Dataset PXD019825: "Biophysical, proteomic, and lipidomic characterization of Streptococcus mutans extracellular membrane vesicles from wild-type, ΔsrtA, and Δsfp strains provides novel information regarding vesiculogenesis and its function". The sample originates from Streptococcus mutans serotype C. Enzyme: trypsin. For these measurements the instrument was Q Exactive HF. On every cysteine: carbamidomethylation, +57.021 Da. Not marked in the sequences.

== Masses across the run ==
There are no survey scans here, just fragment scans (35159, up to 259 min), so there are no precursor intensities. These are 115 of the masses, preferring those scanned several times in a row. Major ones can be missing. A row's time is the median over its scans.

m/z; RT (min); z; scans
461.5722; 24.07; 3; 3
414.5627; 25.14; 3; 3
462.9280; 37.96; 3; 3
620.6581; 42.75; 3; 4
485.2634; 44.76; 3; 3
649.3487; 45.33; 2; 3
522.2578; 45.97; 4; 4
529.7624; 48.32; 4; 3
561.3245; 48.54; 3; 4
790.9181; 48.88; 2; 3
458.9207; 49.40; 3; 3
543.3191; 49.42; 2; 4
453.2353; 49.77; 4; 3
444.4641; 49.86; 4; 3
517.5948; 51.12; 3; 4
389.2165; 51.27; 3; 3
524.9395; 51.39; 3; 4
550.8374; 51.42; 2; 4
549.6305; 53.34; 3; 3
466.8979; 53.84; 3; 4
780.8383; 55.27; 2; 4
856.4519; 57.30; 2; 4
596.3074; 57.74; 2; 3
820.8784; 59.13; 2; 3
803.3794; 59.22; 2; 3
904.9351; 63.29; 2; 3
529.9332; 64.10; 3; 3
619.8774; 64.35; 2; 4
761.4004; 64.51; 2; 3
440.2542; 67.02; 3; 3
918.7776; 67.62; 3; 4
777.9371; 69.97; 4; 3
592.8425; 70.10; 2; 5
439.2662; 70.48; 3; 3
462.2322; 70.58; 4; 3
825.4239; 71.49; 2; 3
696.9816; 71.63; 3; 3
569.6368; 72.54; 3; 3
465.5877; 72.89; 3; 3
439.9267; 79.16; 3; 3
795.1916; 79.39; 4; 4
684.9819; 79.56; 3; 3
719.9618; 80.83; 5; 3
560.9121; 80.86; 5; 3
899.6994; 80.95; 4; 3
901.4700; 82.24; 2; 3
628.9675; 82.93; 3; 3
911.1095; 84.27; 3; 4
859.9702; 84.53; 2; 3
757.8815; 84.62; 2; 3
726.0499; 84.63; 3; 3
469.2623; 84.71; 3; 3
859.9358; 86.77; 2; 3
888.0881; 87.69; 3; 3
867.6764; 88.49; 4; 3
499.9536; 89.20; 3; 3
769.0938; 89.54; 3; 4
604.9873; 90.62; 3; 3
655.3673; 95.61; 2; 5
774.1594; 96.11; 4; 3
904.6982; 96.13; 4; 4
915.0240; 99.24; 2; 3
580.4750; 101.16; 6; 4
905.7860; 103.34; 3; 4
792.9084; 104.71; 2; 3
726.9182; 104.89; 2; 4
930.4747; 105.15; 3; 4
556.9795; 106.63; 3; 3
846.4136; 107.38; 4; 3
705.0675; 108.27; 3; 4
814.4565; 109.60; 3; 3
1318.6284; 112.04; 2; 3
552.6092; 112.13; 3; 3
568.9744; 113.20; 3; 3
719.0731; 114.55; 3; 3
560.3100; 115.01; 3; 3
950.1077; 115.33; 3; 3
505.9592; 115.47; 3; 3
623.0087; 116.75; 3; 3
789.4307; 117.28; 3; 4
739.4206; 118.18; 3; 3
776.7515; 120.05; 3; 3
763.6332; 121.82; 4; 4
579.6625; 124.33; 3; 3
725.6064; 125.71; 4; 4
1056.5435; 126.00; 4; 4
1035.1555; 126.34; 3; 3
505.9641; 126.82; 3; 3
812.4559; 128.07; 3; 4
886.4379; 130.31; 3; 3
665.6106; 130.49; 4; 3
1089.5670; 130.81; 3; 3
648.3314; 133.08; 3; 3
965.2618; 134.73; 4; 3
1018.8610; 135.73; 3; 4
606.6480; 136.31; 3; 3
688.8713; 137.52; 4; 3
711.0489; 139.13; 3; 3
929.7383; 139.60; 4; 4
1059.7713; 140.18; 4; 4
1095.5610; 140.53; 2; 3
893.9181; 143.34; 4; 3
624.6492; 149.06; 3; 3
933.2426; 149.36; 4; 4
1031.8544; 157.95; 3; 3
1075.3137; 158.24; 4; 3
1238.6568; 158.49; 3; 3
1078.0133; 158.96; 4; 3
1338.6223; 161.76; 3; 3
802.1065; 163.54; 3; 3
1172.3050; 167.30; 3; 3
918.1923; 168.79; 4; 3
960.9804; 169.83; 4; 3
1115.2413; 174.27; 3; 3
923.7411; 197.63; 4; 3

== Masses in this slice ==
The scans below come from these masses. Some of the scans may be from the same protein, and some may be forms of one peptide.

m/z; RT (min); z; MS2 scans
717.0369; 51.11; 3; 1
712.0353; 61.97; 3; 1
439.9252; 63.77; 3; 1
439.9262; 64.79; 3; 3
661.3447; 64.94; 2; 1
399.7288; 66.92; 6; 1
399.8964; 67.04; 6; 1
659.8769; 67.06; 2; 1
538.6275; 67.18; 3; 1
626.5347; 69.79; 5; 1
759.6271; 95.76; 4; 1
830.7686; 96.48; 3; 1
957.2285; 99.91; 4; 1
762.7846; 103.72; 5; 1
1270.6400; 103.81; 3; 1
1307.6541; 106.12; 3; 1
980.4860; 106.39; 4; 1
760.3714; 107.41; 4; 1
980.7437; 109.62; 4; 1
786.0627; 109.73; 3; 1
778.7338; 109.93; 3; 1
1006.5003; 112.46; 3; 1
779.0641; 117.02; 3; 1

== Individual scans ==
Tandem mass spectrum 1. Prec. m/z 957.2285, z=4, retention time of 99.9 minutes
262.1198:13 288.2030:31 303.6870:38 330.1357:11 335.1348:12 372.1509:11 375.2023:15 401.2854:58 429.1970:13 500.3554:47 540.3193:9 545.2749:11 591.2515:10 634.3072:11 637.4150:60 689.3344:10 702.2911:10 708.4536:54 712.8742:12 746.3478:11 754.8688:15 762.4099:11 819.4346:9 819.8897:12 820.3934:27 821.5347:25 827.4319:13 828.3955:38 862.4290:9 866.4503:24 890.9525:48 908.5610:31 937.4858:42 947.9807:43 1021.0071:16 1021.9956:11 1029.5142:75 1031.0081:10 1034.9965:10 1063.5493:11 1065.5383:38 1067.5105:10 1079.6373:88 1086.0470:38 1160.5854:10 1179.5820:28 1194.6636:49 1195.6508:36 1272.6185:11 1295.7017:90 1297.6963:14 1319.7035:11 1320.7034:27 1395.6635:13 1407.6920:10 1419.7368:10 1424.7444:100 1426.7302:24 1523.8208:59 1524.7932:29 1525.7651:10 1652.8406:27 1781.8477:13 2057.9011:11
Interpreted peaks:
1424.74: y(13)+
1295.70: y(12)+
1079.64: y(10)+
1029.51: y(19)++
637.42: y(5)+
1523.82: y(14)+
401.29: y(3)+
708.45: y(6)+
1194.66: y(11)+
890.95: y(17)++
500.36: y(4)+
947.98: y(18)++
937.49: b(9)+
1065.54: b(10)+
828.40: b(15)++
1086.05: y(20)++
288.20: y(2)+
908.56: y(8)+
1179.58: b(11)+
1652.84: y(15)+
821.53: y(7)+
866.45: b(8)+
1021.01: y(19)-NH3++
754.87: b(14)++
375.20: int. NFI
262.12: int. NF
429.20: int. AEVE
335.13: int. YNG
819.89: b(15)-NH3++
712.87: y(13)++
746.35: b(14)-NH3++
545.27: b(5)+
762.41: y(14)++
372.15: int. NGAE
689.33: b(13)-NH3++
540.32: y(10)++
Sequence: VM[+15.9949]LNALHAAQNSQNFIYNGAEVETDGNSLAHVILR
Conf.: confident, 99%
From: Phospho-2-dehydro-3-deoxyheptonate aldolase (aroG, Q8DSF2)

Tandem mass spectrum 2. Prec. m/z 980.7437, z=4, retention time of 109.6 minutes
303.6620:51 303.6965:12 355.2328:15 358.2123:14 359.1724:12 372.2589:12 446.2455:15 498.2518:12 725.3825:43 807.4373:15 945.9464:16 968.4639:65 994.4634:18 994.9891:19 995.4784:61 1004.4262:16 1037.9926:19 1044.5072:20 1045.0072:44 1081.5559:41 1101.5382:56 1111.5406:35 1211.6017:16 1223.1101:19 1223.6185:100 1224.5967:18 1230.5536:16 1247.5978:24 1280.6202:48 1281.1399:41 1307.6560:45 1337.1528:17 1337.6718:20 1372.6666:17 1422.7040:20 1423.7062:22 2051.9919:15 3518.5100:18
Interpreted peaks:
1223.62: y(21)++
995.48: y(17)++
1101.54: y(19)++
1280.62: y(22)++
1307.66: y(11)+
1045.01: y(18)++
1247.60: b(10)+
1423.71: y(12)+ isotope
1422.70: y(12)+
1337.15: y(23)++
945.95: y(16)++
355.23: b(3)+
807.44: y(6)+
358.21: int. PFI
359.17: int. MNL
Sequence: LIQQYENMNLINPFIVVDTN[+0.9840]HDNSGKNYLEQVR
Conf.: likely, 75%
From: Phospho-2-dehydro-3-deoxyheptonate aldolase (aroG, Q8DSF2), if the peptide is right

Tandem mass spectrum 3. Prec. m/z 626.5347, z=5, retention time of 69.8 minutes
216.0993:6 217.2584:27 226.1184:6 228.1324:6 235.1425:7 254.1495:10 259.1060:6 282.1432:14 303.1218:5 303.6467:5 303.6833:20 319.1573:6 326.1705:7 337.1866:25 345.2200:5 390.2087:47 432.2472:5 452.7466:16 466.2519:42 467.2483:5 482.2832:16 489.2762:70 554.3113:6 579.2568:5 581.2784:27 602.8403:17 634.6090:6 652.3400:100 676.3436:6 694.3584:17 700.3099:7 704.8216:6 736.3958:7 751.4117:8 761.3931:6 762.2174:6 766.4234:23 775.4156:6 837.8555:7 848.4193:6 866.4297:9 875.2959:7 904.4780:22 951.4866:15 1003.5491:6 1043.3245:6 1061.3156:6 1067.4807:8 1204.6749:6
Interpreted peaks:
766.42: y(7)+
602.84: y(11)++
482.28: y(4)+
216.10: b(2)+
554.31: y(10)++
1204.67: y(11)+
345.22: y(3)+
Sequence: TNGDGYKGLIHQPNTSKLPDLINGIHAVR
Conf.: possible, 60%
From: Phospho-2-dehydro-3-deoxyheptonate aldolase (aroG, Q8DSF2), if the peptide is right

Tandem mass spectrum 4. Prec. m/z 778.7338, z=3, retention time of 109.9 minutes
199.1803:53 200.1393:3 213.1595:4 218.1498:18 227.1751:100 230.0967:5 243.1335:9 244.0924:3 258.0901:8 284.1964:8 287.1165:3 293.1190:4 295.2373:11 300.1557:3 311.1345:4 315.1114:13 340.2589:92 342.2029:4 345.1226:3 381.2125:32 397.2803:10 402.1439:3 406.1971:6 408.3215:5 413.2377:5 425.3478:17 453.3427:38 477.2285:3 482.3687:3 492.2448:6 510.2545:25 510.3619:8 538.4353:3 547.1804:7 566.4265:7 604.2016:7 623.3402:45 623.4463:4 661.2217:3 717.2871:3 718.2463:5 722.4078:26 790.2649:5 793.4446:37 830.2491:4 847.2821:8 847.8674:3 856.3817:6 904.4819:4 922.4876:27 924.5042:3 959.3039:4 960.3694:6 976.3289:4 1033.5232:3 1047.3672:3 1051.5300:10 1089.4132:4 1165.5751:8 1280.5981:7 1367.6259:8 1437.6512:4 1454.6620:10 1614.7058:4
Interpreted peaks:
227.18: b(2)+
340.26: b(3)+
199.18: a(2)+
623.34: y(5)+
453.34: b(4)+
793.44: y(7)+
381.21: y(3)+
922.49: y(8)+
722.41: y(6)+
510.25: y(4)+
218.15: y(2)+
425.35: a(4)+
315.11: int. GPC
1454.66: y(13)+
1051.53: y(9)+
397.28: int. LIIG
243.13: int. LE
1367.63: y(12)+
258.09: int. PC
284.20: int. IIG
1165.58: y(10)+
547.18: int. PCSSD
1280.60: y(11)+
566.43: b(5)+
492.24: y(4)-H2O+
406.20: int. LEY
856.38: y(15)++
230.10: int. PC-CO
413.24: int. EAVL
904.48: y(8)-H2O+
1614.71: y(14)+
342.20: int. VLE
623.45: b(6)+
213.16: int. VL
1033.52: y(9)-H2O+
244.09: int. NE
538.44: a(5)+
345.12: int. PCS
661.22: int. PCSSDN
200.14: y(2)-H2O+
300.16: int. EAV
402.14: int. GPCS
847.87: y(15)-NH3++
Sequence: LLLIIGPCSSDNEEAVLEYAK
Conf.: confident, 99%
From: Phospho-2-dehydro-3-deoxyheptonate aldolase (aroG, Q8DSF2)

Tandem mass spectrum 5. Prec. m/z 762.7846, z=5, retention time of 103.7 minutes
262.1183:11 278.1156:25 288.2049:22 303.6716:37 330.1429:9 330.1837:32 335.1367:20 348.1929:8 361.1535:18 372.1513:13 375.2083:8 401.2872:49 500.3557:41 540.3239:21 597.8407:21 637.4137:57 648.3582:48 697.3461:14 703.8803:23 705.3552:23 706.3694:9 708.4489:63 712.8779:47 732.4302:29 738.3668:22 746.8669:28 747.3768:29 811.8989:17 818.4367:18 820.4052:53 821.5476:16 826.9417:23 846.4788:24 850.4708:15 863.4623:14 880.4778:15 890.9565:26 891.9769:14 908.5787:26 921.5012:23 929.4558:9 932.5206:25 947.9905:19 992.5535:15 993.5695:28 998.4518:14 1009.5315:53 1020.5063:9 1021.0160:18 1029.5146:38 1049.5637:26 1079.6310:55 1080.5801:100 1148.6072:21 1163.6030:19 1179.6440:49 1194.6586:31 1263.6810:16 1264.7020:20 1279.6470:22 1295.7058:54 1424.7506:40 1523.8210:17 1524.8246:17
Relative to scan 1, the neutral mass is about 16.00 Da lighter. Recurring here: scan 1's y(11)+, y(12)+, y(13)+, y(13)++, y(14)+, y(17)++, y(18)++ and y(19)++. Shifted by that mass, divided by the ion's charge: scan 1's b(8)+ to 850.47, b(9)+ to 921.50, b(10)+ to 1049.56, b(11)+ to 1163.60, b(14)++ to 746.87.
Interpreted peaks:
708.45: y(6)+
637.41: y(5)+
1079.63: y(10)+
1295.71: y(12)+
820.41: b(15)++
401.29: y(3)+
648.36: y(12)++
712.88: y(13)++
500.36: y(4)+
1424.75: y(13)+
1029.51: y(19)++
1194.66: y(11)+
746.87: b(14)++
908.58: y(8)+
890.96: y(17)++
1049.56: b(10)+
278.12: int. YN
921.50: b(9)+
703.88: y(13)-H2O++
826.94: y(15)++
288.20: y(2)+
738.37: b(14)-NH3++
540.32: y(10)++
597.84: y(11)++
335.14: int. YNG
947.99: y(18)++
1163.60: b(11)+
1021.02: y(19)-NH3++
818.44: y(15)-NH3++
811.90: b(15)-NH3++
1524.82: y(14)+ isotope
1523.82: y(14)+
821.55: y(7)+
850.47: b(8)+
372.15: int. NGAE
262.12: int. NF
330.14: int. QNS
1020.51: y(19)-H2O++
Sequence: VMLNALHAAQNSQNFIYNGAEVETDGNSLAHVILR
Conf.: confident, 99%
From: Phospho-2-dehydro-3-deoxyheptonate aldolase (aroG, Q8DSF2)

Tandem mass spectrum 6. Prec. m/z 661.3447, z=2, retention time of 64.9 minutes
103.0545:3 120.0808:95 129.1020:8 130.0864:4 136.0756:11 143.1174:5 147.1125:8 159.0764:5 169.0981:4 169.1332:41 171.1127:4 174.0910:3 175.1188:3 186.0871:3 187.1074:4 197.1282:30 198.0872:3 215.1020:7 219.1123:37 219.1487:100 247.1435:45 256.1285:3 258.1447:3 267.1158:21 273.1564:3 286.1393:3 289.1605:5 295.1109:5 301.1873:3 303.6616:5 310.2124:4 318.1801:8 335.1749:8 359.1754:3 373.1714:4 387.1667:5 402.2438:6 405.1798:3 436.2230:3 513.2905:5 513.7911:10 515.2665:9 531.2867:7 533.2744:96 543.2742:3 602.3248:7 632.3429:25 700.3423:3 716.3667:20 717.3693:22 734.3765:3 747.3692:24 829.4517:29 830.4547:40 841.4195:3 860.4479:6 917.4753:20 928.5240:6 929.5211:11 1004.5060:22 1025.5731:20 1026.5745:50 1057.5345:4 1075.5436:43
Interpreted peaks:
219.15: a(2)+
533.27: y(5)+
120.08: imm. F
247.14: b(2)+
1075.54: y(11)+
169.13: int. VP-CO
197.13: int. VP
632.34: y(6)+
747.37: y(7)+
1004.51: y(10)+
917.48: y(9)+
515.27: y(5)-H2O+
147.11: y(1)+
129.10: y(1)-H2O+
318.18: b(3)+
335.17: y(3)+
215.10: int. DV
860.45: y(8)+
387.17: int. PTGM
159.08: int. AS
143.12: int. VA-CO
373.17: int. SGID
1057.53: y(11)-H2O+
187.11: int. DV-CO
130.09: y(1)-NH3+
171.11: int. VA
256.13: int. PTG
436.22: y(4)+
286.14: int. GID
258.14: int. VAS
Sequence: FVASGIDVPTGMK
Conf.: confident, 99%
From: Phospho-2-dehydro-3-deoxyheptonate aldolase (aroG, Q8DSF2)

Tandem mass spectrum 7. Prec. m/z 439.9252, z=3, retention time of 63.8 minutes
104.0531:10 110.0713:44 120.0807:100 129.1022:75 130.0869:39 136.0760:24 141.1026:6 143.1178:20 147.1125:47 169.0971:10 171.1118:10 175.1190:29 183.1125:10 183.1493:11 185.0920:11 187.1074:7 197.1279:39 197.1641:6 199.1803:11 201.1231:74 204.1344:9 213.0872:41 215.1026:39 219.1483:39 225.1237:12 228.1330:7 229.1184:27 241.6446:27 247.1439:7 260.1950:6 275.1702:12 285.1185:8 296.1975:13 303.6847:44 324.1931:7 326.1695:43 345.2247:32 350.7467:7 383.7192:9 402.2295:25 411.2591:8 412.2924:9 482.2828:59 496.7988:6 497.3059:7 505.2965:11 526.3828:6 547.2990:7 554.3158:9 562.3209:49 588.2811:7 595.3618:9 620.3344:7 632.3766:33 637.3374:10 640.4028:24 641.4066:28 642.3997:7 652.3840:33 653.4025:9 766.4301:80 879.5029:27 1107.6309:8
Interpreted peaks:
766.43: y(7)+
482.28: y(4)+
110.07: imm. H
326.17: b(3)+
652.38: y(6)+
345.22: y(3)+
175.12: y(1)+
879.50: y(8)+
241.64: y(4)++
402.23: y(11)+++
183.15: a(2)+
383.72: y(7)++
554.32: y(10)++
595.36: y(5)+
1107.63: y(10)+
496.80: y(9)++
Sequence: LPDLINGIHAVR
Conf.: confident, 99%
From: Phospho-2-dehydro-3-deoxyheptonate aldolase (aroG, Q8DSF2)
Probably co-isolated: KLLGIDLGGTSIK [z=3] - y(1)+ 147.11, y(2)+ 260.20, b(4)+ 412.29, y(5)+ 505.30, y(6)+ 562.32, b(6)+ 640.40

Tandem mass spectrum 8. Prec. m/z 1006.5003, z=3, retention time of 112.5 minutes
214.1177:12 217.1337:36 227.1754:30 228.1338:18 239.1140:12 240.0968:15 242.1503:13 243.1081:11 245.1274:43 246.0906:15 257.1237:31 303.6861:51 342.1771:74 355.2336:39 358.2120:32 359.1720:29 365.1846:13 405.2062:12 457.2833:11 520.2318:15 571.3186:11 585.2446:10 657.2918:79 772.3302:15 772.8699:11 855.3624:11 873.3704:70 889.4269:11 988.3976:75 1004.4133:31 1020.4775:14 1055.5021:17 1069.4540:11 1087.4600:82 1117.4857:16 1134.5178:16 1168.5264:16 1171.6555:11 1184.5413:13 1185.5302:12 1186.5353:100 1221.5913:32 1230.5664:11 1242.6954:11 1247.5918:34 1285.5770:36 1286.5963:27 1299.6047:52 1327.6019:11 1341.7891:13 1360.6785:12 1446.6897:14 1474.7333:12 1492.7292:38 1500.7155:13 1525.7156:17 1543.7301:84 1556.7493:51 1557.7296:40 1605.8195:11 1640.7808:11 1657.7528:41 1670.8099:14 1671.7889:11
Interpreted peaks:
1186.54: y(11)+
1543.73: y(14)+
1087.46: y(10)+
657.29: y(6)+
988.40: y(9)+
873.37: y(8)+
1299.60: y(12)+
245.13: int. PF
1657.75: y(15)+
355.23: b(3)+
217.13: int. PF-CO
1247.59: b(10)+
358.21: int. PFI
257.12: int. QQ
227.18: b(2)+
359.17: int. MNL
228.13: int. NL
1525.72: y(14)-H2O+
1168.53: y(11)-H2O+
1117.49: b(9)-NH3+
1134.52: b(9)+
520.23: y(5)+
772.33: y(7)+
246.09: int. NM
1446.69: y(13)+
1020.48: b(8)+
242.15: int. IQ
1360.68: b(11)+
405.21: y(4)+
1474.73: b(12)+
889.43: b(7)+
855.36: y(8)-H2O+
1230.57: b(10)-NH3+
1069.45: y(10)-H2O+
1640.78: y(15)-NH3+
Sequence: LIQQYENMNLINPFIVVDTN[+0.9840]HDNSGK
Conf.: confident, 99%
From: Phospho-2-dehydro-3-deoxyheptonate aldolase (aroG, Q8DSF2)

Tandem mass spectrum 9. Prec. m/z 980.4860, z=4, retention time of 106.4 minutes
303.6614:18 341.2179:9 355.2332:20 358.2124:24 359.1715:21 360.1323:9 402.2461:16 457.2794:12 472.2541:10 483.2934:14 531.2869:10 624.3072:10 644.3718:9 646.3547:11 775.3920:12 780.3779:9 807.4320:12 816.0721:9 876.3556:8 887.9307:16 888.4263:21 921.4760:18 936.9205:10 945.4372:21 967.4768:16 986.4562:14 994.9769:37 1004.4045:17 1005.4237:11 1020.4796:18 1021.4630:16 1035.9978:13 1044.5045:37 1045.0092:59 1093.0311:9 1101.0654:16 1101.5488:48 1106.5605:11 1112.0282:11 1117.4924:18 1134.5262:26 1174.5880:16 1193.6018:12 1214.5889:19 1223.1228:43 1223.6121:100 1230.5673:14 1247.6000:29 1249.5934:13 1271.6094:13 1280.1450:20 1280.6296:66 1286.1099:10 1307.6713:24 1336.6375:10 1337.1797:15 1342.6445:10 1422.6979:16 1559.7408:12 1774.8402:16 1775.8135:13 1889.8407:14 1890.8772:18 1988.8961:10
Relative to scan 8, this peptide measures about 901.44 Da heavier. Shared peaks include scan 8's b(3)+, b(8)+, b(9)+ and b(10)+. Shifted by that mass: scan 8's y(8)+ to 1774.84 (y(15)+ here), y(9)+ to 1889.84 (y(16)+ here).
Interpreted peaks:
1045.01: y(18)++ isotope
1223.12: y(21)++
1044.50: y(18)++
994.98: y(17)++
1247.60: b(10)+
1134.53: b(9)+
1307.67: y(11)+
358.21: int. PFI
945.44: y(16)++
359.17: int. MNL
888.43: y(15)++ isotope
355.23: b(3)+
1280.15: y(22)++
1214.59: y(21)-NH3++
1117.49: b(9)-NH3+
921.48: y(7)+
1020.48: b(8)+
887.93: y(15)++
1174.59: y(20)++
1422.70: y(12)+
402.25: y(3)+
1774.84: y(15)+
1101.07: y(19)++
483.29: b(4)+
1230.57: b(10)-NH3+
986.46: y(17)-NH3++
1889.84: y(16)+
1271.61: y(22)-NH3++
1036.00: y(18)-NH3++
775.39: b(6)+
457.28: int. PFIV
1559.74: y(13)+
807.43: y(6)+
646.35: b(5)+
531.29: y(4)+
472.25: int. MNLI
936.92: y(16)-NH3++
780.38: y(13)++
341.22: int. NLI
360.13: int. NMN
644.37: y(5)+
Sequence: LIQQYENMNLINPFIVVDTNHDNSGKNYLEQVR
Conf.: probable, 90%
From: Phospho-2-dehydro-3-deoxyheptonate aldolase (aroG, Q8DSF2)

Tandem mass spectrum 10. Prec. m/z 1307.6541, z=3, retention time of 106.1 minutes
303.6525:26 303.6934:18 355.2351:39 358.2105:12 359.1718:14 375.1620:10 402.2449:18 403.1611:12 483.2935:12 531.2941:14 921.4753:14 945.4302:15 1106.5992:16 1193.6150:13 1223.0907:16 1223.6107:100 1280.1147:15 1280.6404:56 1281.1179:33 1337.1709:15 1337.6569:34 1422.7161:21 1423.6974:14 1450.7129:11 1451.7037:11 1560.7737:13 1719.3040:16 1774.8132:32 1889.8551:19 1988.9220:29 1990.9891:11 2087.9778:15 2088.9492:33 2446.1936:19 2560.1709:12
Interpreted peaks:
355.24: b(3)+
1774.81: y(15)+
1988.92: y(17)+
1422.72: y(12)+
1889.86: y(16)+
402.24: y(3)+
1106.60: y(9)+
1719.30: y(29)++
1223.09: y(21)++
2087.98: y(18)+
1280.11: y(22)++
945.43: y(16)++
921.48: y(7)+
531.29: y(4)+
1193.62: y(10)+
483.29: b(4)+
358.21: int. PFI
1450.71: y(25)++
Sequence: LIQQYENMN[+0.9840]LINPFIVVDTNHDNSGKNYLEQVR isolated at M+1
Conf.: possible, 60%
Other candidates: LIQQYENMNLIN[+0.9840]PFIVVDTNHDNSGKNYLEQVR isolated at M+1, unlikely, 15%; LIQQYENMNLINPFIVVDTNHDNSGKNYLEQVR isolated at M+2, unlikely, 10%; LIQQYEN[+0.9840]MNLINPFIVVDTNHDNSGKNYLEQVR isolated at M+1, unlikely, 5%
From: Phospho-2-dehydro-3-deoxyheptonate aldolase (aroG, Q8DSF2)

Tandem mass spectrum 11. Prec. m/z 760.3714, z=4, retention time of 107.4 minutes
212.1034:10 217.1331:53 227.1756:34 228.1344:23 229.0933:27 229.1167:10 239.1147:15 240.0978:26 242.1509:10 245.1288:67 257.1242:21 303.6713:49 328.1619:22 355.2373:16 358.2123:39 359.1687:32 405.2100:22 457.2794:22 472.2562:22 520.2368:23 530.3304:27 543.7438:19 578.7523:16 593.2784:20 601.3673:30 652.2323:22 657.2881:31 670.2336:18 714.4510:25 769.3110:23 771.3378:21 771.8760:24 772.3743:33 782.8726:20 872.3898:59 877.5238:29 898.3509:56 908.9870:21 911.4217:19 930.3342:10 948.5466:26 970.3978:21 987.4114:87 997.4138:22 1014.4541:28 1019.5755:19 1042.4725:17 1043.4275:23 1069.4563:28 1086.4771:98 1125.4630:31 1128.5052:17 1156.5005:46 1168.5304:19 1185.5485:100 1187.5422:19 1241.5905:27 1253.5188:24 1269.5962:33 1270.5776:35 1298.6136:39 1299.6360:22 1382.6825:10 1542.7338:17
Against scan 8, this peptide measures about 20.98 Da heavier. The peaks in common include that scan's b(2)+, b(3)+, y(4)+, y(5)+ and y(6)+.
Interpreted peaks:
1185.55: y(11)+
1086.48: y(10)+
987.41: y(9)+
245.13: int. PF
872.39: y(8)+
217.13: int. PF-CO
1156.50: b(9)+
1298.61: y(12)+
358.21: int. PFI
227.18: b(2)+
772.37: y(14)++ isotope
1269.60: b(10)+
359.17: int. NPF
657.29: y(6)+
1069.46: y(10)-NH3+
1241.59: a(10)+
771.88: y(14)++
520.24: y(5)+
228.13: int. NL
472.26: int. MNLI
405.21: y(4)+
457.28: int. PFIV
970.40: y(9)-NH3+
771.34: y(7)+
257.12: int. QQ
593.28: y(11)++
911.42: b(7)+
543.74: y(10)++
1168.53: y(11)-NH3+
1042.47: b(8)+
1542.73: y(14)+
1128.51: a(9)+
355.24: b(3)+
212.10: int. NP
242.15: int. IQ
1382.68: b(11)+
Sequence: LIQQYENMNLINPFIVVDTNHDNSGK, carrying a sodium ion in place of a proton (+21.982 Da) at an undetermined site
Conf.: probable, 90%
From: Phospho-2-dehydro-3-deoxyheptonate aldolase (aroG, Q8DSF2)

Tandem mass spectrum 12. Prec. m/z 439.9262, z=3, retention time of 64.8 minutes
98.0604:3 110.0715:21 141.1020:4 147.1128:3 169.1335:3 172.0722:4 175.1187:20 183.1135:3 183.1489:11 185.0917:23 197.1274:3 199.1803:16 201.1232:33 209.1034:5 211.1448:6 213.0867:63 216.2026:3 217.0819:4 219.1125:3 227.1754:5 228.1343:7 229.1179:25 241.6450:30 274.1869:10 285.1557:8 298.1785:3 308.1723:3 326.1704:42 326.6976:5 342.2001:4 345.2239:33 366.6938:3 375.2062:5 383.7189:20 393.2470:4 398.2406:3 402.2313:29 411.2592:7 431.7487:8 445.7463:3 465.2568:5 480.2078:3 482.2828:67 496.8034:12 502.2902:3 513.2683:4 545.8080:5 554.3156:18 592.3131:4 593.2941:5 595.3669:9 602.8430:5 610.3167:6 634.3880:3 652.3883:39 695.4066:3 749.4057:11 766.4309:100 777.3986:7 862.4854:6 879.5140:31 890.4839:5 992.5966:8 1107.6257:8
Same precursor as scan 7. The peaks in common include that scan's y(6)+, y(7)+, y(7)++, y(8)+, y(9)++, y(10)+, y(10)++ and y(11)+++.
Interpreted peaks:
766.43: y(7)+
482.28: y(4)+
213.09: int. PD
326.17: b(3)+
652.39: y(6)+
345.22: y(3)+
201.12: int. DL-CO
879.51: y(8)+
241.65: y(4)++
402.23: y(11)+++
229.12: int. DL
185.09: int. PD-CO
110.07: imm. H
383.72: y(7)++
175.12: y(1)+
554.32: y(10)++
199.18: int. LI-CO
496.80: y(9)++
183.15: a(2)+
749.41: y(7)-NH3+
274.19: y(2)+
595.37: y(5)+
992.60: y(9)+
285.16: int. ING
431.75: y(8)-NH3++
1107.63: y(10)+
228.13: int. IN
610.32: int. PDLING
862.49: y(8)-NH3+
211.14: b(2)+
326.70: y(6)++
227.18: int. LI
375.21: y(7)-NH3++
465.26: y(4)-NH3+
209.10: int. HA
545.81: y(10)-NH3++
602.84: y(11)++
342.20: int. DLI
172.07: int. NG
298.18: a(3)+
308.17: int. GIH
398.24: int. LING
Sequence: LPDLINGIHAVR
Conf.: confident, 99%
From: Phospho-2-dehydro-3-deoxyheptonate aldolase (aroG, Q8DSF2)

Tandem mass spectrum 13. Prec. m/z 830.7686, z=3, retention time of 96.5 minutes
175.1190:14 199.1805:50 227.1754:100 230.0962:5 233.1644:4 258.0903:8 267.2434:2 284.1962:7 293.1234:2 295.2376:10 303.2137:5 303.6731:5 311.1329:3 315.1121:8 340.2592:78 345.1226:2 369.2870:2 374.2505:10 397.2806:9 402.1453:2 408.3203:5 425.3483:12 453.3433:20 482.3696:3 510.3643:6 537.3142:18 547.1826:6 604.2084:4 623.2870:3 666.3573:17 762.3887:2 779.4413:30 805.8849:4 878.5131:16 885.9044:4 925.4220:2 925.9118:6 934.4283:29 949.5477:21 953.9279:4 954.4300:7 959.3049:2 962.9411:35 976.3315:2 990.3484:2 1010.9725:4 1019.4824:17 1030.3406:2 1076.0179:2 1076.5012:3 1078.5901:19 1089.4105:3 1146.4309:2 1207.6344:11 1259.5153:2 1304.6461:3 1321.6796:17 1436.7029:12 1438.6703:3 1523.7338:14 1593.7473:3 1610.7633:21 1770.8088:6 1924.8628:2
Against scan 4, the neutral mass is about 156.10 Da heavier. Recurring here: that scan's b(2)+, b(3)+ and b(4)+. Moved by the same mass: scan 4's y(2)+ to 374.25 (y(3)+ here), y(3)+ to 537.31 (y(4)+ here), y(4)+ to 666.36 (y(5)+ here), y(5)+ to 779.44 (y(6)+ here), y(6)+ to 878.51 (y(7)+ here).
Interpreted peaks:
227.18: b(2)+
340.26: b(3)+
199.18: a(2)+
962.94: y(17)++
779.44: y(6)+
934.43: y(16)++
949.55: y(8)+
1610.76: y(14)+
453.34: b(4)+
1078.59: y(9)+
537.31: y(4)+
1019.48: y(18)++
666.36: y(5)+
1321.68: y(11)+
878.51: y(7)+
1523.73: y(13)+
175.12: y(1)+
425.35: a(4)+
1436.70: y(12)+
1207.63: y(10)+
374.25: y(3)+
397.28: int. LIIG
315.11: int. GPC
258.09: int. PC
284.20: int. IIG
954.43: y(17)-NH3++
547.18: int. PCSSD
1770.81: y(15)+
925.91: y(16)-NH3++
230.10: int. PC-CO
303.21: y(2)+
953.93: y(17)-H2O++
885.90: y(15)++
805.88: y(14)++
1010.97: y(18)-NH3++
1593.75: y(14)-NH3+
1304.65: y(11)-NH3+
402.15: int. GPCS
345.12: int. PCS
925.42: y(16)-H2O++
1924.86: y(17)+
1076.02: y(19)++
Sequence: LLLIIGPCSSDNEEAVLEYAKR
Conf.: confident, 99%
From: Phospho-2-dehydro-3-deoxyheptonate aldolase (aroG, Q8DSF2)

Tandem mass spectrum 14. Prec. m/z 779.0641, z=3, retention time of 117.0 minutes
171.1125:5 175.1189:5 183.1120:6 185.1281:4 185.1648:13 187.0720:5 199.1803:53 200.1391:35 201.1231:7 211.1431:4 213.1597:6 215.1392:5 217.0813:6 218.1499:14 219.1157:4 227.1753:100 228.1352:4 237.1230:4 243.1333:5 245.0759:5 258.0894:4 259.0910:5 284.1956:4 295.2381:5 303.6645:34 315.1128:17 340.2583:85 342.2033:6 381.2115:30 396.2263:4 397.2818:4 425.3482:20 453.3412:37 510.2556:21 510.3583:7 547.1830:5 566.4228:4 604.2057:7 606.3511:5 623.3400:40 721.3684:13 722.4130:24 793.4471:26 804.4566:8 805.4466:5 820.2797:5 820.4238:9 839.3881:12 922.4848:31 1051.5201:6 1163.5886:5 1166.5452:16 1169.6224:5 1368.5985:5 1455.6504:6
Relative to scan 4, this peptide measures about 0.99 Da heavier. Shared peaks include scan 4's y(2)+, y(3)+, y(4)+, y(5)+, y(6)+, y(7)+, y(8)+ and y(9)+. Moved by the same mass: scan 4's y(10)+ to 1166.55, y(12)+ to 1368.60, y(13)+ to 1455.65.
Interpreted peaks:
227.18: b(2)+
340.26: b(3)+
199.18: a(2)+
623.34: y(5)+
453.34: b(4)+
200.14: y(2)-H2O+
303.66: y(5)-NH3++
922.48: y(8)+
381.21: y(3)+
793.45: y(7)+
722.41: y(6)+
510.26: y(4)+
425.35: a(4)+
315.11: int. GPC
1166.55: y(10)+
218.15: y(2)+
185.16: int. VL-CO
201.12: y(2)-NH3+
1051.52: y(9)+
1455.65: y(13)+
342.20: int. VLE
217.08: int. N[+0.9840]E-CO
213.16: int. VL
1368.60: y(12)+
547.18: int. PCSSD
171.11: int. IG
1169.62: b(11)+
245.08: int. N[+0.9840]E
215.14: int. LE-CO
243.13: int. LE
259.09: int. EE
397.28: int. LIIG
284.20: int. IIG
566.42: b(5)+
258.09: int. PC
Sequence: LLLIIGPCSSDN[+0.9840]EEAVLEYAK
Conf.: confident, 98%
From: Phospho-2-dehydro-3-deoxyheptonate aldolase (aroG, Q8DSF2)

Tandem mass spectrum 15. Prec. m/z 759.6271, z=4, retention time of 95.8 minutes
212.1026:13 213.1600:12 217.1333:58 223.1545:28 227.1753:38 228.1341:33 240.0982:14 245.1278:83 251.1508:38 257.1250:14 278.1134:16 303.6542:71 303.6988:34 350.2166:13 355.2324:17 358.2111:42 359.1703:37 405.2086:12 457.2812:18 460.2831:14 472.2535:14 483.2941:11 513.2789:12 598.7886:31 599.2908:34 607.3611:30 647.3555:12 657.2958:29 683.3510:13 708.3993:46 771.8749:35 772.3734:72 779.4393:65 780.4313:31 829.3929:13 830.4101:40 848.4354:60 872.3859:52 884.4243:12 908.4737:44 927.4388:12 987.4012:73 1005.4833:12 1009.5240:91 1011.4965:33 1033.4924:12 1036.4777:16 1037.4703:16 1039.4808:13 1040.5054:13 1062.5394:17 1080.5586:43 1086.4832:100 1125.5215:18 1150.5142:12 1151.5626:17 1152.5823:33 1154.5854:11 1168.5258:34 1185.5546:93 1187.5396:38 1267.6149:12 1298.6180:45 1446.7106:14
Interpreted peaks:
1086.48: y(10)+
1185.55: y(11)+
987.40: y(9)+
772.37: y(14)++ isotope
872.39: y(8)+
1298.62: y(12)+
358.21: int. PFI
227.18: b(2)+
359.17: int. NPF
771.87: y(14)++
1168.53: y(11)-NH3+
1011.50: prec+++
657.30: y(6)+
457.28: int. PFIV
355.23: b(3)+
1036.48: b(8)+
472.25: int. INPF
405.21: y(4)+
1150.51: b(9)+
483.29: b(4)+
Sequence: LIQQYENM[+15.9949]NLINPFIVVDTNHDNSGK isolated at M+3
Conf.: possible, 55%
Other candidates: LIQQYENM[+15.9949]NLIN[+0.9840]PFIVVDTNHDNSGK isolated at M+2, possible, 40%
From: Phospho-2-dehydro-3-deoxyheptonate aldolase (aroG, Q8DSF2)

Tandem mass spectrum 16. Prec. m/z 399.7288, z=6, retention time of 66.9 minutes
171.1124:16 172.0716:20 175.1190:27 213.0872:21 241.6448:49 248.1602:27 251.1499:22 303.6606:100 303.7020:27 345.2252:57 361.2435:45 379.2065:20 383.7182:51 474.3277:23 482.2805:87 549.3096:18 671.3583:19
Relative to scan 12, the neutral mass is about 1075.57 Da heavier. Shared peaks include that scan's y(1)+, y(3)+, y(4)+, y(4)++ and y(7)++.
Interpreted peaks:
482.28: y(4)+
345.23: y(3)+
383.72: y(7)++
241.64: y(4)++
175.12: y(1)+
251.15: int. IH
213.09: int. PD
172.07: int. NG
379.21: int. IHQ
549.31: b(5)+
171.11: b(2)+
Sequence: GLIHQPNTSKLPDLINGIHAVR
Conf.: probable, 90%
From: Phospho-2-dehydro-3-deoxyheptonate aldolase (aroG, Q8DSF2)

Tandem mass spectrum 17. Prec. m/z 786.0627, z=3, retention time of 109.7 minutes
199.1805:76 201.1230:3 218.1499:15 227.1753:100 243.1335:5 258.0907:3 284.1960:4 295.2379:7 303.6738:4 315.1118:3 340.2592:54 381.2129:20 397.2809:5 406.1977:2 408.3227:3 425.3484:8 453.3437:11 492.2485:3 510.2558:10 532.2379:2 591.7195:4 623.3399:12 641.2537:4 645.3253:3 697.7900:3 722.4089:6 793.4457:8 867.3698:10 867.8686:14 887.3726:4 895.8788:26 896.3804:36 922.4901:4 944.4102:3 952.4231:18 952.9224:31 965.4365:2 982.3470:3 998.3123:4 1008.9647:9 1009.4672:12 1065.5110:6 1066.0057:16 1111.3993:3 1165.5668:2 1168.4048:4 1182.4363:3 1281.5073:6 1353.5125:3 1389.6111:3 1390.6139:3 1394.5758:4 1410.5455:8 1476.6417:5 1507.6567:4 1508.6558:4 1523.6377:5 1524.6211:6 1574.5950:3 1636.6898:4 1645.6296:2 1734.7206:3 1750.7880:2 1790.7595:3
Against scan 4, this peptide measures about 21.99 Da heavier. Shared peaks include scan 4's y(2)+, y(3)+, y(4)+, y(5)+, y(6)+, y(7)+, y(8)+ and y(10)+. Shifted by that mass, divided by the ion's charge: that scan's y(12)+ to 1389.61, y(13)+ to 1476.64, y(14)+ to 1636.69, y(15)++ to 867.37.
Interpreted peaks:
227.18: b(2)+
199.18: a(2)+
340.26: b(3)+
896.38: y(16)++ isotope
952.92: y(17)++ isotope
895.88: y(16)++
381.21: y(3)+
952.42: y(17)++
218.15: y(2)+
867.87: y(15)++ isotope
623.34: y(5)+
1009.47: y(18)++ isotope
453.34: b(4)+
867.37: y(15)++
510.26: y(4)+
1008.96: y(18)++
793.45: y(7)+
425.35: a(4)+
722.41: y(6)+
1065.51: y(19)++
243.13: int. LE
1476.64: y(13)+
397.28: int. LIIG
887.37: y(16)-NH3++
922.49: y(8)+
284.20: int. IIG
1636.69: y(14)+
492.25: y(4)-H2O+
1390.61: y(12)+ isotope
1790.76: y(16)+
201.12: y(2)-NH3+
315.11: int. GPC
1389.61: y(12)+
258.09: int. PC
406.20: int. LEY
1165.57: y(10)+
Sequence: LLLIIGPCSSDNEEAVLEYAK with a sodium ion in place of a proton (+21.982 Da) (unlocalised)
Conf.: probable, 90%
From: Phospho-2-dehydro-3-deoxyheptonate aldolase (aroG, Q8DSF2)

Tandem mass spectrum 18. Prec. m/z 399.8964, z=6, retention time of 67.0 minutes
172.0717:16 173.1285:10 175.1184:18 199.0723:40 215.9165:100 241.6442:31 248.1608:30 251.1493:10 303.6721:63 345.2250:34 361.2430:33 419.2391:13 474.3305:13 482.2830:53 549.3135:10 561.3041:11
Interpreted peaks:
482.28: y(4)+
345.23: y(3)+
241.64: y(4)++
175.12: y(1)+
549.31: b(5)+
Sequence: GLIHQPNTSKLPDLINGIHAVR isolated at M+1
Conf.: possible, 55%
From: Phospho-2-dehydro-3-deoxyheptonate aldolase (aroG, Q8DSF2), if the peptide is right

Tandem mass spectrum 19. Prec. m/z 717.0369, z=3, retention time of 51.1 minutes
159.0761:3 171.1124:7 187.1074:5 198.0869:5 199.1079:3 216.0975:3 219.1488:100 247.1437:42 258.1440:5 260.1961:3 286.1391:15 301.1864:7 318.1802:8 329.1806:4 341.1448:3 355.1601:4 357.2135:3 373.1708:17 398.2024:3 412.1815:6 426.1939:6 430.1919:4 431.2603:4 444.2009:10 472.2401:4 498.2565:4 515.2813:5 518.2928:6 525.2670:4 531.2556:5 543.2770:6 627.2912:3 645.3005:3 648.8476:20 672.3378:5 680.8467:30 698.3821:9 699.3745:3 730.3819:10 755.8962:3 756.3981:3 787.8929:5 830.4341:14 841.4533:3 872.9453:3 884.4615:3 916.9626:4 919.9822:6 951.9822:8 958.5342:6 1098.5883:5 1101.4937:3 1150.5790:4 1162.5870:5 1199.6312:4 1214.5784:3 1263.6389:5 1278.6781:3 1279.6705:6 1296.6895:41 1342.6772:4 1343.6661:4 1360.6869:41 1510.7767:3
Compared with scan 6, the neutral mass is about 827.41 Da heavier. Recurring here: that scan's b(2)+ and b(3)+. Shifted by that mass: scan 6's y(3)+ to 1162.59 (y(11)+ here), y(4)+ to 1263.64 (y(12)+ here), y(5)+ to 1360.69 (y(13)+ here).
Interpreted peaks:
219.15: a(2)+
247.14: b(2)+
1360.69: y(13)+
1296.69: y(13)-CH4SO+
680.85: y(13)++
648.85: y(13)-CH4SO++
373.17: int. SGID
286.14: int. GID
830.43: y(8)+
730.38: y(14)++
698.38: y(7)-H2O+
318.18: b(3)+
951.98: y(19)++
171.11: int. VA
518.29: y(5)+
958.53: y(9)+
919.98: y(19)-CH4SO++
1263.64: y(12)+
198.09: int. ASG-H2O
258.14: int. VAS
531.26: int. PTGM[+15.9949]K
1098.59: y(11)-CH4SO+
672.34: b(7)-H2O+
787.89: y(15)++
1162.59: y(11)+
1343.67: y(13)-NH3+
431.26: y(4)+
1342.68: y(13)-H2O+
329.18: int. ASGI
1199.63: y(12)-CH4SO+
260.20: y(2)+
645.30: int. PTGM[+15.9949]KN
216.10: int. ASG
357.21: y(3)-NH3+
872.95: y(17)++
199.11: int. PT
756.40: y(15)-CH4SO++ isotope
755.90: y(15)-CH4SO++
159.08: int. AS
1510.78: y(15)-CH4SO+
Sequence: FVASGIDVPTGM[+15.9949]KNPTSGNLK
Conf.: confident, 99%
From: Phospho-2-dehydro-3-deoxyheptonate aldolase (aroG, Q8DSF2)

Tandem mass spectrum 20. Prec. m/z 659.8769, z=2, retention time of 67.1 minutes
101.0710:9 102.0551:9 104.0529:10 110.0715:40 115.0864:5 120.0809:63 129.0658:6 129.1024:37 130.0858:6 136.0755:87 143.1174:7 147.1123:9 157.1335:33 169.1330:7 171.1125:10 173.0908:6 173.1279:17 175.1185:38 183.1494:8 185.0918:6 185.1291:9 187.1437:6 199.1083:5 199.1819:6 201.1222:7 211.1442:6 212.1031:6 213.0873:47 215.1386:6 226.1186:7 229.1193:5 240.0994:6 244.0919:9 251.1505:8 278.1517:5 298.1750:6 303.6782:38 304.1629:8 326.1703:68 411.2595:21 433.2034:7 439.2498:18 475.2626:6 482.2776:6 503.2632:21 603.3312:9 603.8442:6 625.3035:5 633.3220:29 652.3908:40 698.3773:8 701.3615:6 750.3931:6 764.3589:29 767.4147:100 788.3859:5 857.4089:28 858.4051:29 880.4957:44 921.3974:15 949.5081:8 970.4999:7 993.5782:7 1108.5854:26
Against scan 12, this peptide measures about 0.98 Da heavier. Recurring here: that scan's b(2)+, b(3)+, y(1)+, y(4)+ and y(6)+. Moved by the same mass, divided by the ion's charge: that scan's y(7)+ to 767.41, y(8)+ to 880.50, y(9)+ to 993.58, y(11)++ to 603.33.
Interpreted peaks:
767.41: y(7)+
326.17: b(3)+
880.50: y(8)+
110.07: imm. H
652.39: y(6)+
175.12: y(1)+
411.26: a(4)+
439.25: b(4)+
603.33: y(11)++
183.15: a(2)+
993.58: y(9)+
482.28: y(4)+
211.14: b(2)+
750.39: y(7)-NH3+
298.18: a(3)+
Sequence: LPDLIN[+0.9840]GIHAVR
Conf.: confident, 99%
From: Phospho-2-dehydro-3-deoxyheptonate aldolase (aroG, Q8DSF2)

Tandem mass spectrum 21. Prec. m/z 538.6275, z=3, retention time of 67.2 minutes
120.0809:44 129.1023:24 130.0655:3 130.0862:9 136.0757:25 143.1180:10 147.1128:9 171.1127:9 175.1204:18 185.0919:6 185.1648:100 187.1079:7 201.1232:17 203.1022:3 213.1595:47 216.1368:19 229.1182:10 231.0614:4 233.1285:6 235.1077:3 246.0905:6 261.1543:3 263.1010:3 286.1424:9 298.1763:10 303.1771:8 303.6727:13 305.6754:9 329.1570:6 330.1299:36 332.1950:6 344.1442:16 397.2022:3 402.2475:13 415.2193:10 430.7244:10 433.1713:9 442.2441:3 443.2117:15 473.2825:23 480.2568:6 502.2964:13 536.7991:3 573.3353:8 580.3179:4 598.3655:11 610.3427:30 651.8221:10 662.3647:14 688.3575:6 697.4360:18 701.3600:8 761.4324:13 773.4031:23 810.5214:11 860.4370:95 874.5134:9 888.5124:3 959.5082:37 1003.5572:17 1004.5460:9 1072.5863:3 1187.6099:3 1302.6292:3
Interpreted peaks:
185.16: a(2)+
860.44: y(8)+
213.16: b(2)+
959.51: y(9)+
330.13: int. VDD
610.34: y(6)+
136.08: imm. Y
473.28: y(5)+
773.40: y(7)+
175.12: y(1)+
201.12: int. DL-CO
344.14: int. DDL
443.21: int. LVDD
402.25: y(4)+
651.82: y(12)++
229.12: int. DL
415.22: int. DLVS
143.12: int. AV-CO
430.72: y(8)++
171.11: int. AV
305.68: y(6)++
701.36: y(13)++
303.18: y(3)+
187.11: int. VS
480.26: y(9)++
231.06: int. DD
1302.63: y(12)+
1072.59: y(10)+
1187.61: y(11)+
536.80: y(10)++
Sequence: VLVDDLVSYHAVGAR
Conf.: confident, 99%
From: Phospho-2-dehydro-3-deoxyheptonate aldolase (aroG, Q8DSF2)

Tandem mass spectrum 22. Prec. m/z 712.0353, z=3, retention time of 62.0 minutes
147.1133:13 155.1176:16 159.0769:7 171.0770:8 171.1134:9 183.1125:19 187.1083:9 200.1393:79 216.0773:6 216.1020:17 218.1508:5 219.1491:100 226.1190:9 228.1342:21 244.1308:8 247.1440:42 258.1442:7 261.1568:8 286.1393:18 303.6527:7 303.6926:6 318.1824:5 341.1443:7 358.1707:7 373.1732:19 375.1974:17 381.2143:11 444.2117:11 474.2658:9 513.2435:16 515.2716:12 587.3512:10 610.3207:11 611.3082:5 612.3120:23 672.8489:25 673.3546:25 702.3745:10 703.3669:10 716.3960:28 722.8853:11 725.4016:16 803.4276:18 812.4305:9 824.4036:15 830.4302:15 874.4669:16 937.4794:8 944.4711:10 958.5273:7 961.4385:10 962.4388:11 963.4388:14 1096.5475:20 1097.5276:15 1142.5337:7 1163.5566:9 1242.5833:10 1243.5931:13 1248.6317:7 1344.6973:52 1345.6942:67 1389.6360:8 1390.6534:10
Interpreted peaks: none made
Sequence: unassigned

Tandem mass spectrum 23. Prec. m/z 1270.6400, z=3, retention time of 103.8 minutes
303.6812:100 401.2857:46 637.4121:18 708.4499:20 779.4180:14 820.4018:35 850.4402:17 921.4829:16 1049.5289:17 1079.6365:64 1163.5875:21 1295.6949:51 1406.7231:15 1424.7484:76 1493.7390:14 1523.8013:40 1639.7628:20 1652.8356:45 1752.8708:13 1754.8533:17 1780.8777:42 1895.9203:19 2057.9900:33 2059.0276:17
Same neutral mass as scan 5, at another charge and at about the same time. Shared peaks include that scan's b(15)++, y(3)+, y(5)+, y(6)+, y(10)+, y(12)+, y(13)+ and y(14)+.
Interpreted peaks:
1424.75: y(13)+
1079.64: y(10)+
1295.69: y(12)+
401.29: y(3)+
1652.84: y(15)+
1780.88: y(17)+
1523.80: y(14)+
820.40: b(15)++
2057.99: y(19)+
1163.59: b(11)+
708.45: y(6)+
1639.76: b(15)+
637.41: y(5)+
850.44: b(8)+
1049.53: b(10)+
921.48: b(9)+
1406.72: y(13)-H2O+
779.42: b(7)+
1752.87: b(16)+
Sequence: VMLNALHAAQNSQNFIYNGAEVETDGNSLAHVILR
Conf.: probable, 90%
From: Phospho-2-dehydro-3-deoxyheptonate aldolase (aroG, Q8DSF2)

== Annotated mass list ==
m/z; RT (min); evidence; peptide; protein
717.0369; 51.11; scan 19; FVASGIDVPTGM[+15.9949]KNPTSGNLK; aroG
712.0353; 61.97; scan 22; unknown; -
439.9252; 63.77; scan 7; LPDLINGIHAVR; aroG
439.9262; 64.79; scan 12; LPDLINGIHAVR; aroG
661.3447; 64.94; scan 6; FVASGIDVPTGMK; aroG
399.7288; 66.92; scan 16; GLIHQPNTSKLPDLINGIHAVR; aroG
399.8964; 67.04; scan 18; GLIHQPNTSKLPDLINGIHAVR isolated at M+1 (uncertain); aroG, if the peptide is right
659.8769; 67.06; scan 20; LPDLIN[+0.9840]GIHAVR; aroG
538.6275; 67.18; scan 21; VLVDDLVSYHAVGAR; aroG
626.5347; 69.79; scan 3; TNGDGYKGLIHQPNTSKLPDLINGIHAVR (uncertain); aroG, if the peptide is right
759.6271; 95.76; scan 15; LIQQYENM[+15.9949]NLINPFIVVDTNHDNSGK isolated at M+3 (uncertain); aroG
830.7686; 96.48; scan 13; LLLIIGPCSSDNEEAVLEYAKR; aroG
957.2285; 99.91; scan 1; VM[+15.9949]LNALHAAQNSQNFIYNGAEVETDGNSLAHVILR; aroG
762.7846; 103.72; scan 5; VMLNALHAAQNSQNFIYNGAEVETDGNSLAHVILR; aroG
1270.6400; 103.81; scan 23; VMLNALHAAQNSQNFIYNGAEVETDGNSLAHVILR; aroG
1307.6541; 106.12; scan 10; LIQQYENMN[+0.9840]LINPFIVVDTNHDNSGKNYLEQVR isolated at M+1 (uncertain); aroG
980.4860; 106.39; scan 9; LIQQYENMNLINPFIVVDTNHDNSGKNYLEQVR; aroG
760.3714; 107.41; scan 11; LIQQYENMNLINPFIVVDTNHDNSGK and a sodium ion in place of a proton (+21.982 Da), position not fixed by the fragments; aroG
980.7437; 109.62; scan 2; LIQQYENMNLINPFIVVDTN[+0.9840]HDNSGKNYLEQVR (uncertain); aroG, if the peptide is right
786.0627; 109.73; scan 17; LLLIIGPCSSDNEEAVLEYAK with a sodium ion in place of a proton (+21.982 Da) (unlocalised); aroG
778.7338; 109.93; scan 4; LLLIIGPCSSDNEEAVLEYAK; aroG
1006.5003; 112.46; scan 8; LIQQYENMNLINPFIVVDTN[+0.9840]HDNSGK; aroG
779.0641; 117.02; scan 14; LLLIIGPCSSDN[+0.9840]EEAVLEYAK; aroG

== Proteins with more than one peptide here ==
- Scans 1, 4, 5, 6, 7, 8, 9, 10, 11, 12, 13, 14, 15, 16, 17, 19, 20, 21 and 23: 10 peptides of Phospho-2-dehydro-3-deoxyheptonate aldolase (aroG, Q8DSF2). These scans cover residues 47-68, 100-121, 146-160, 169-224 and 245-277 of its 344 residues. Scans 2, 3 and 18 may belong here too.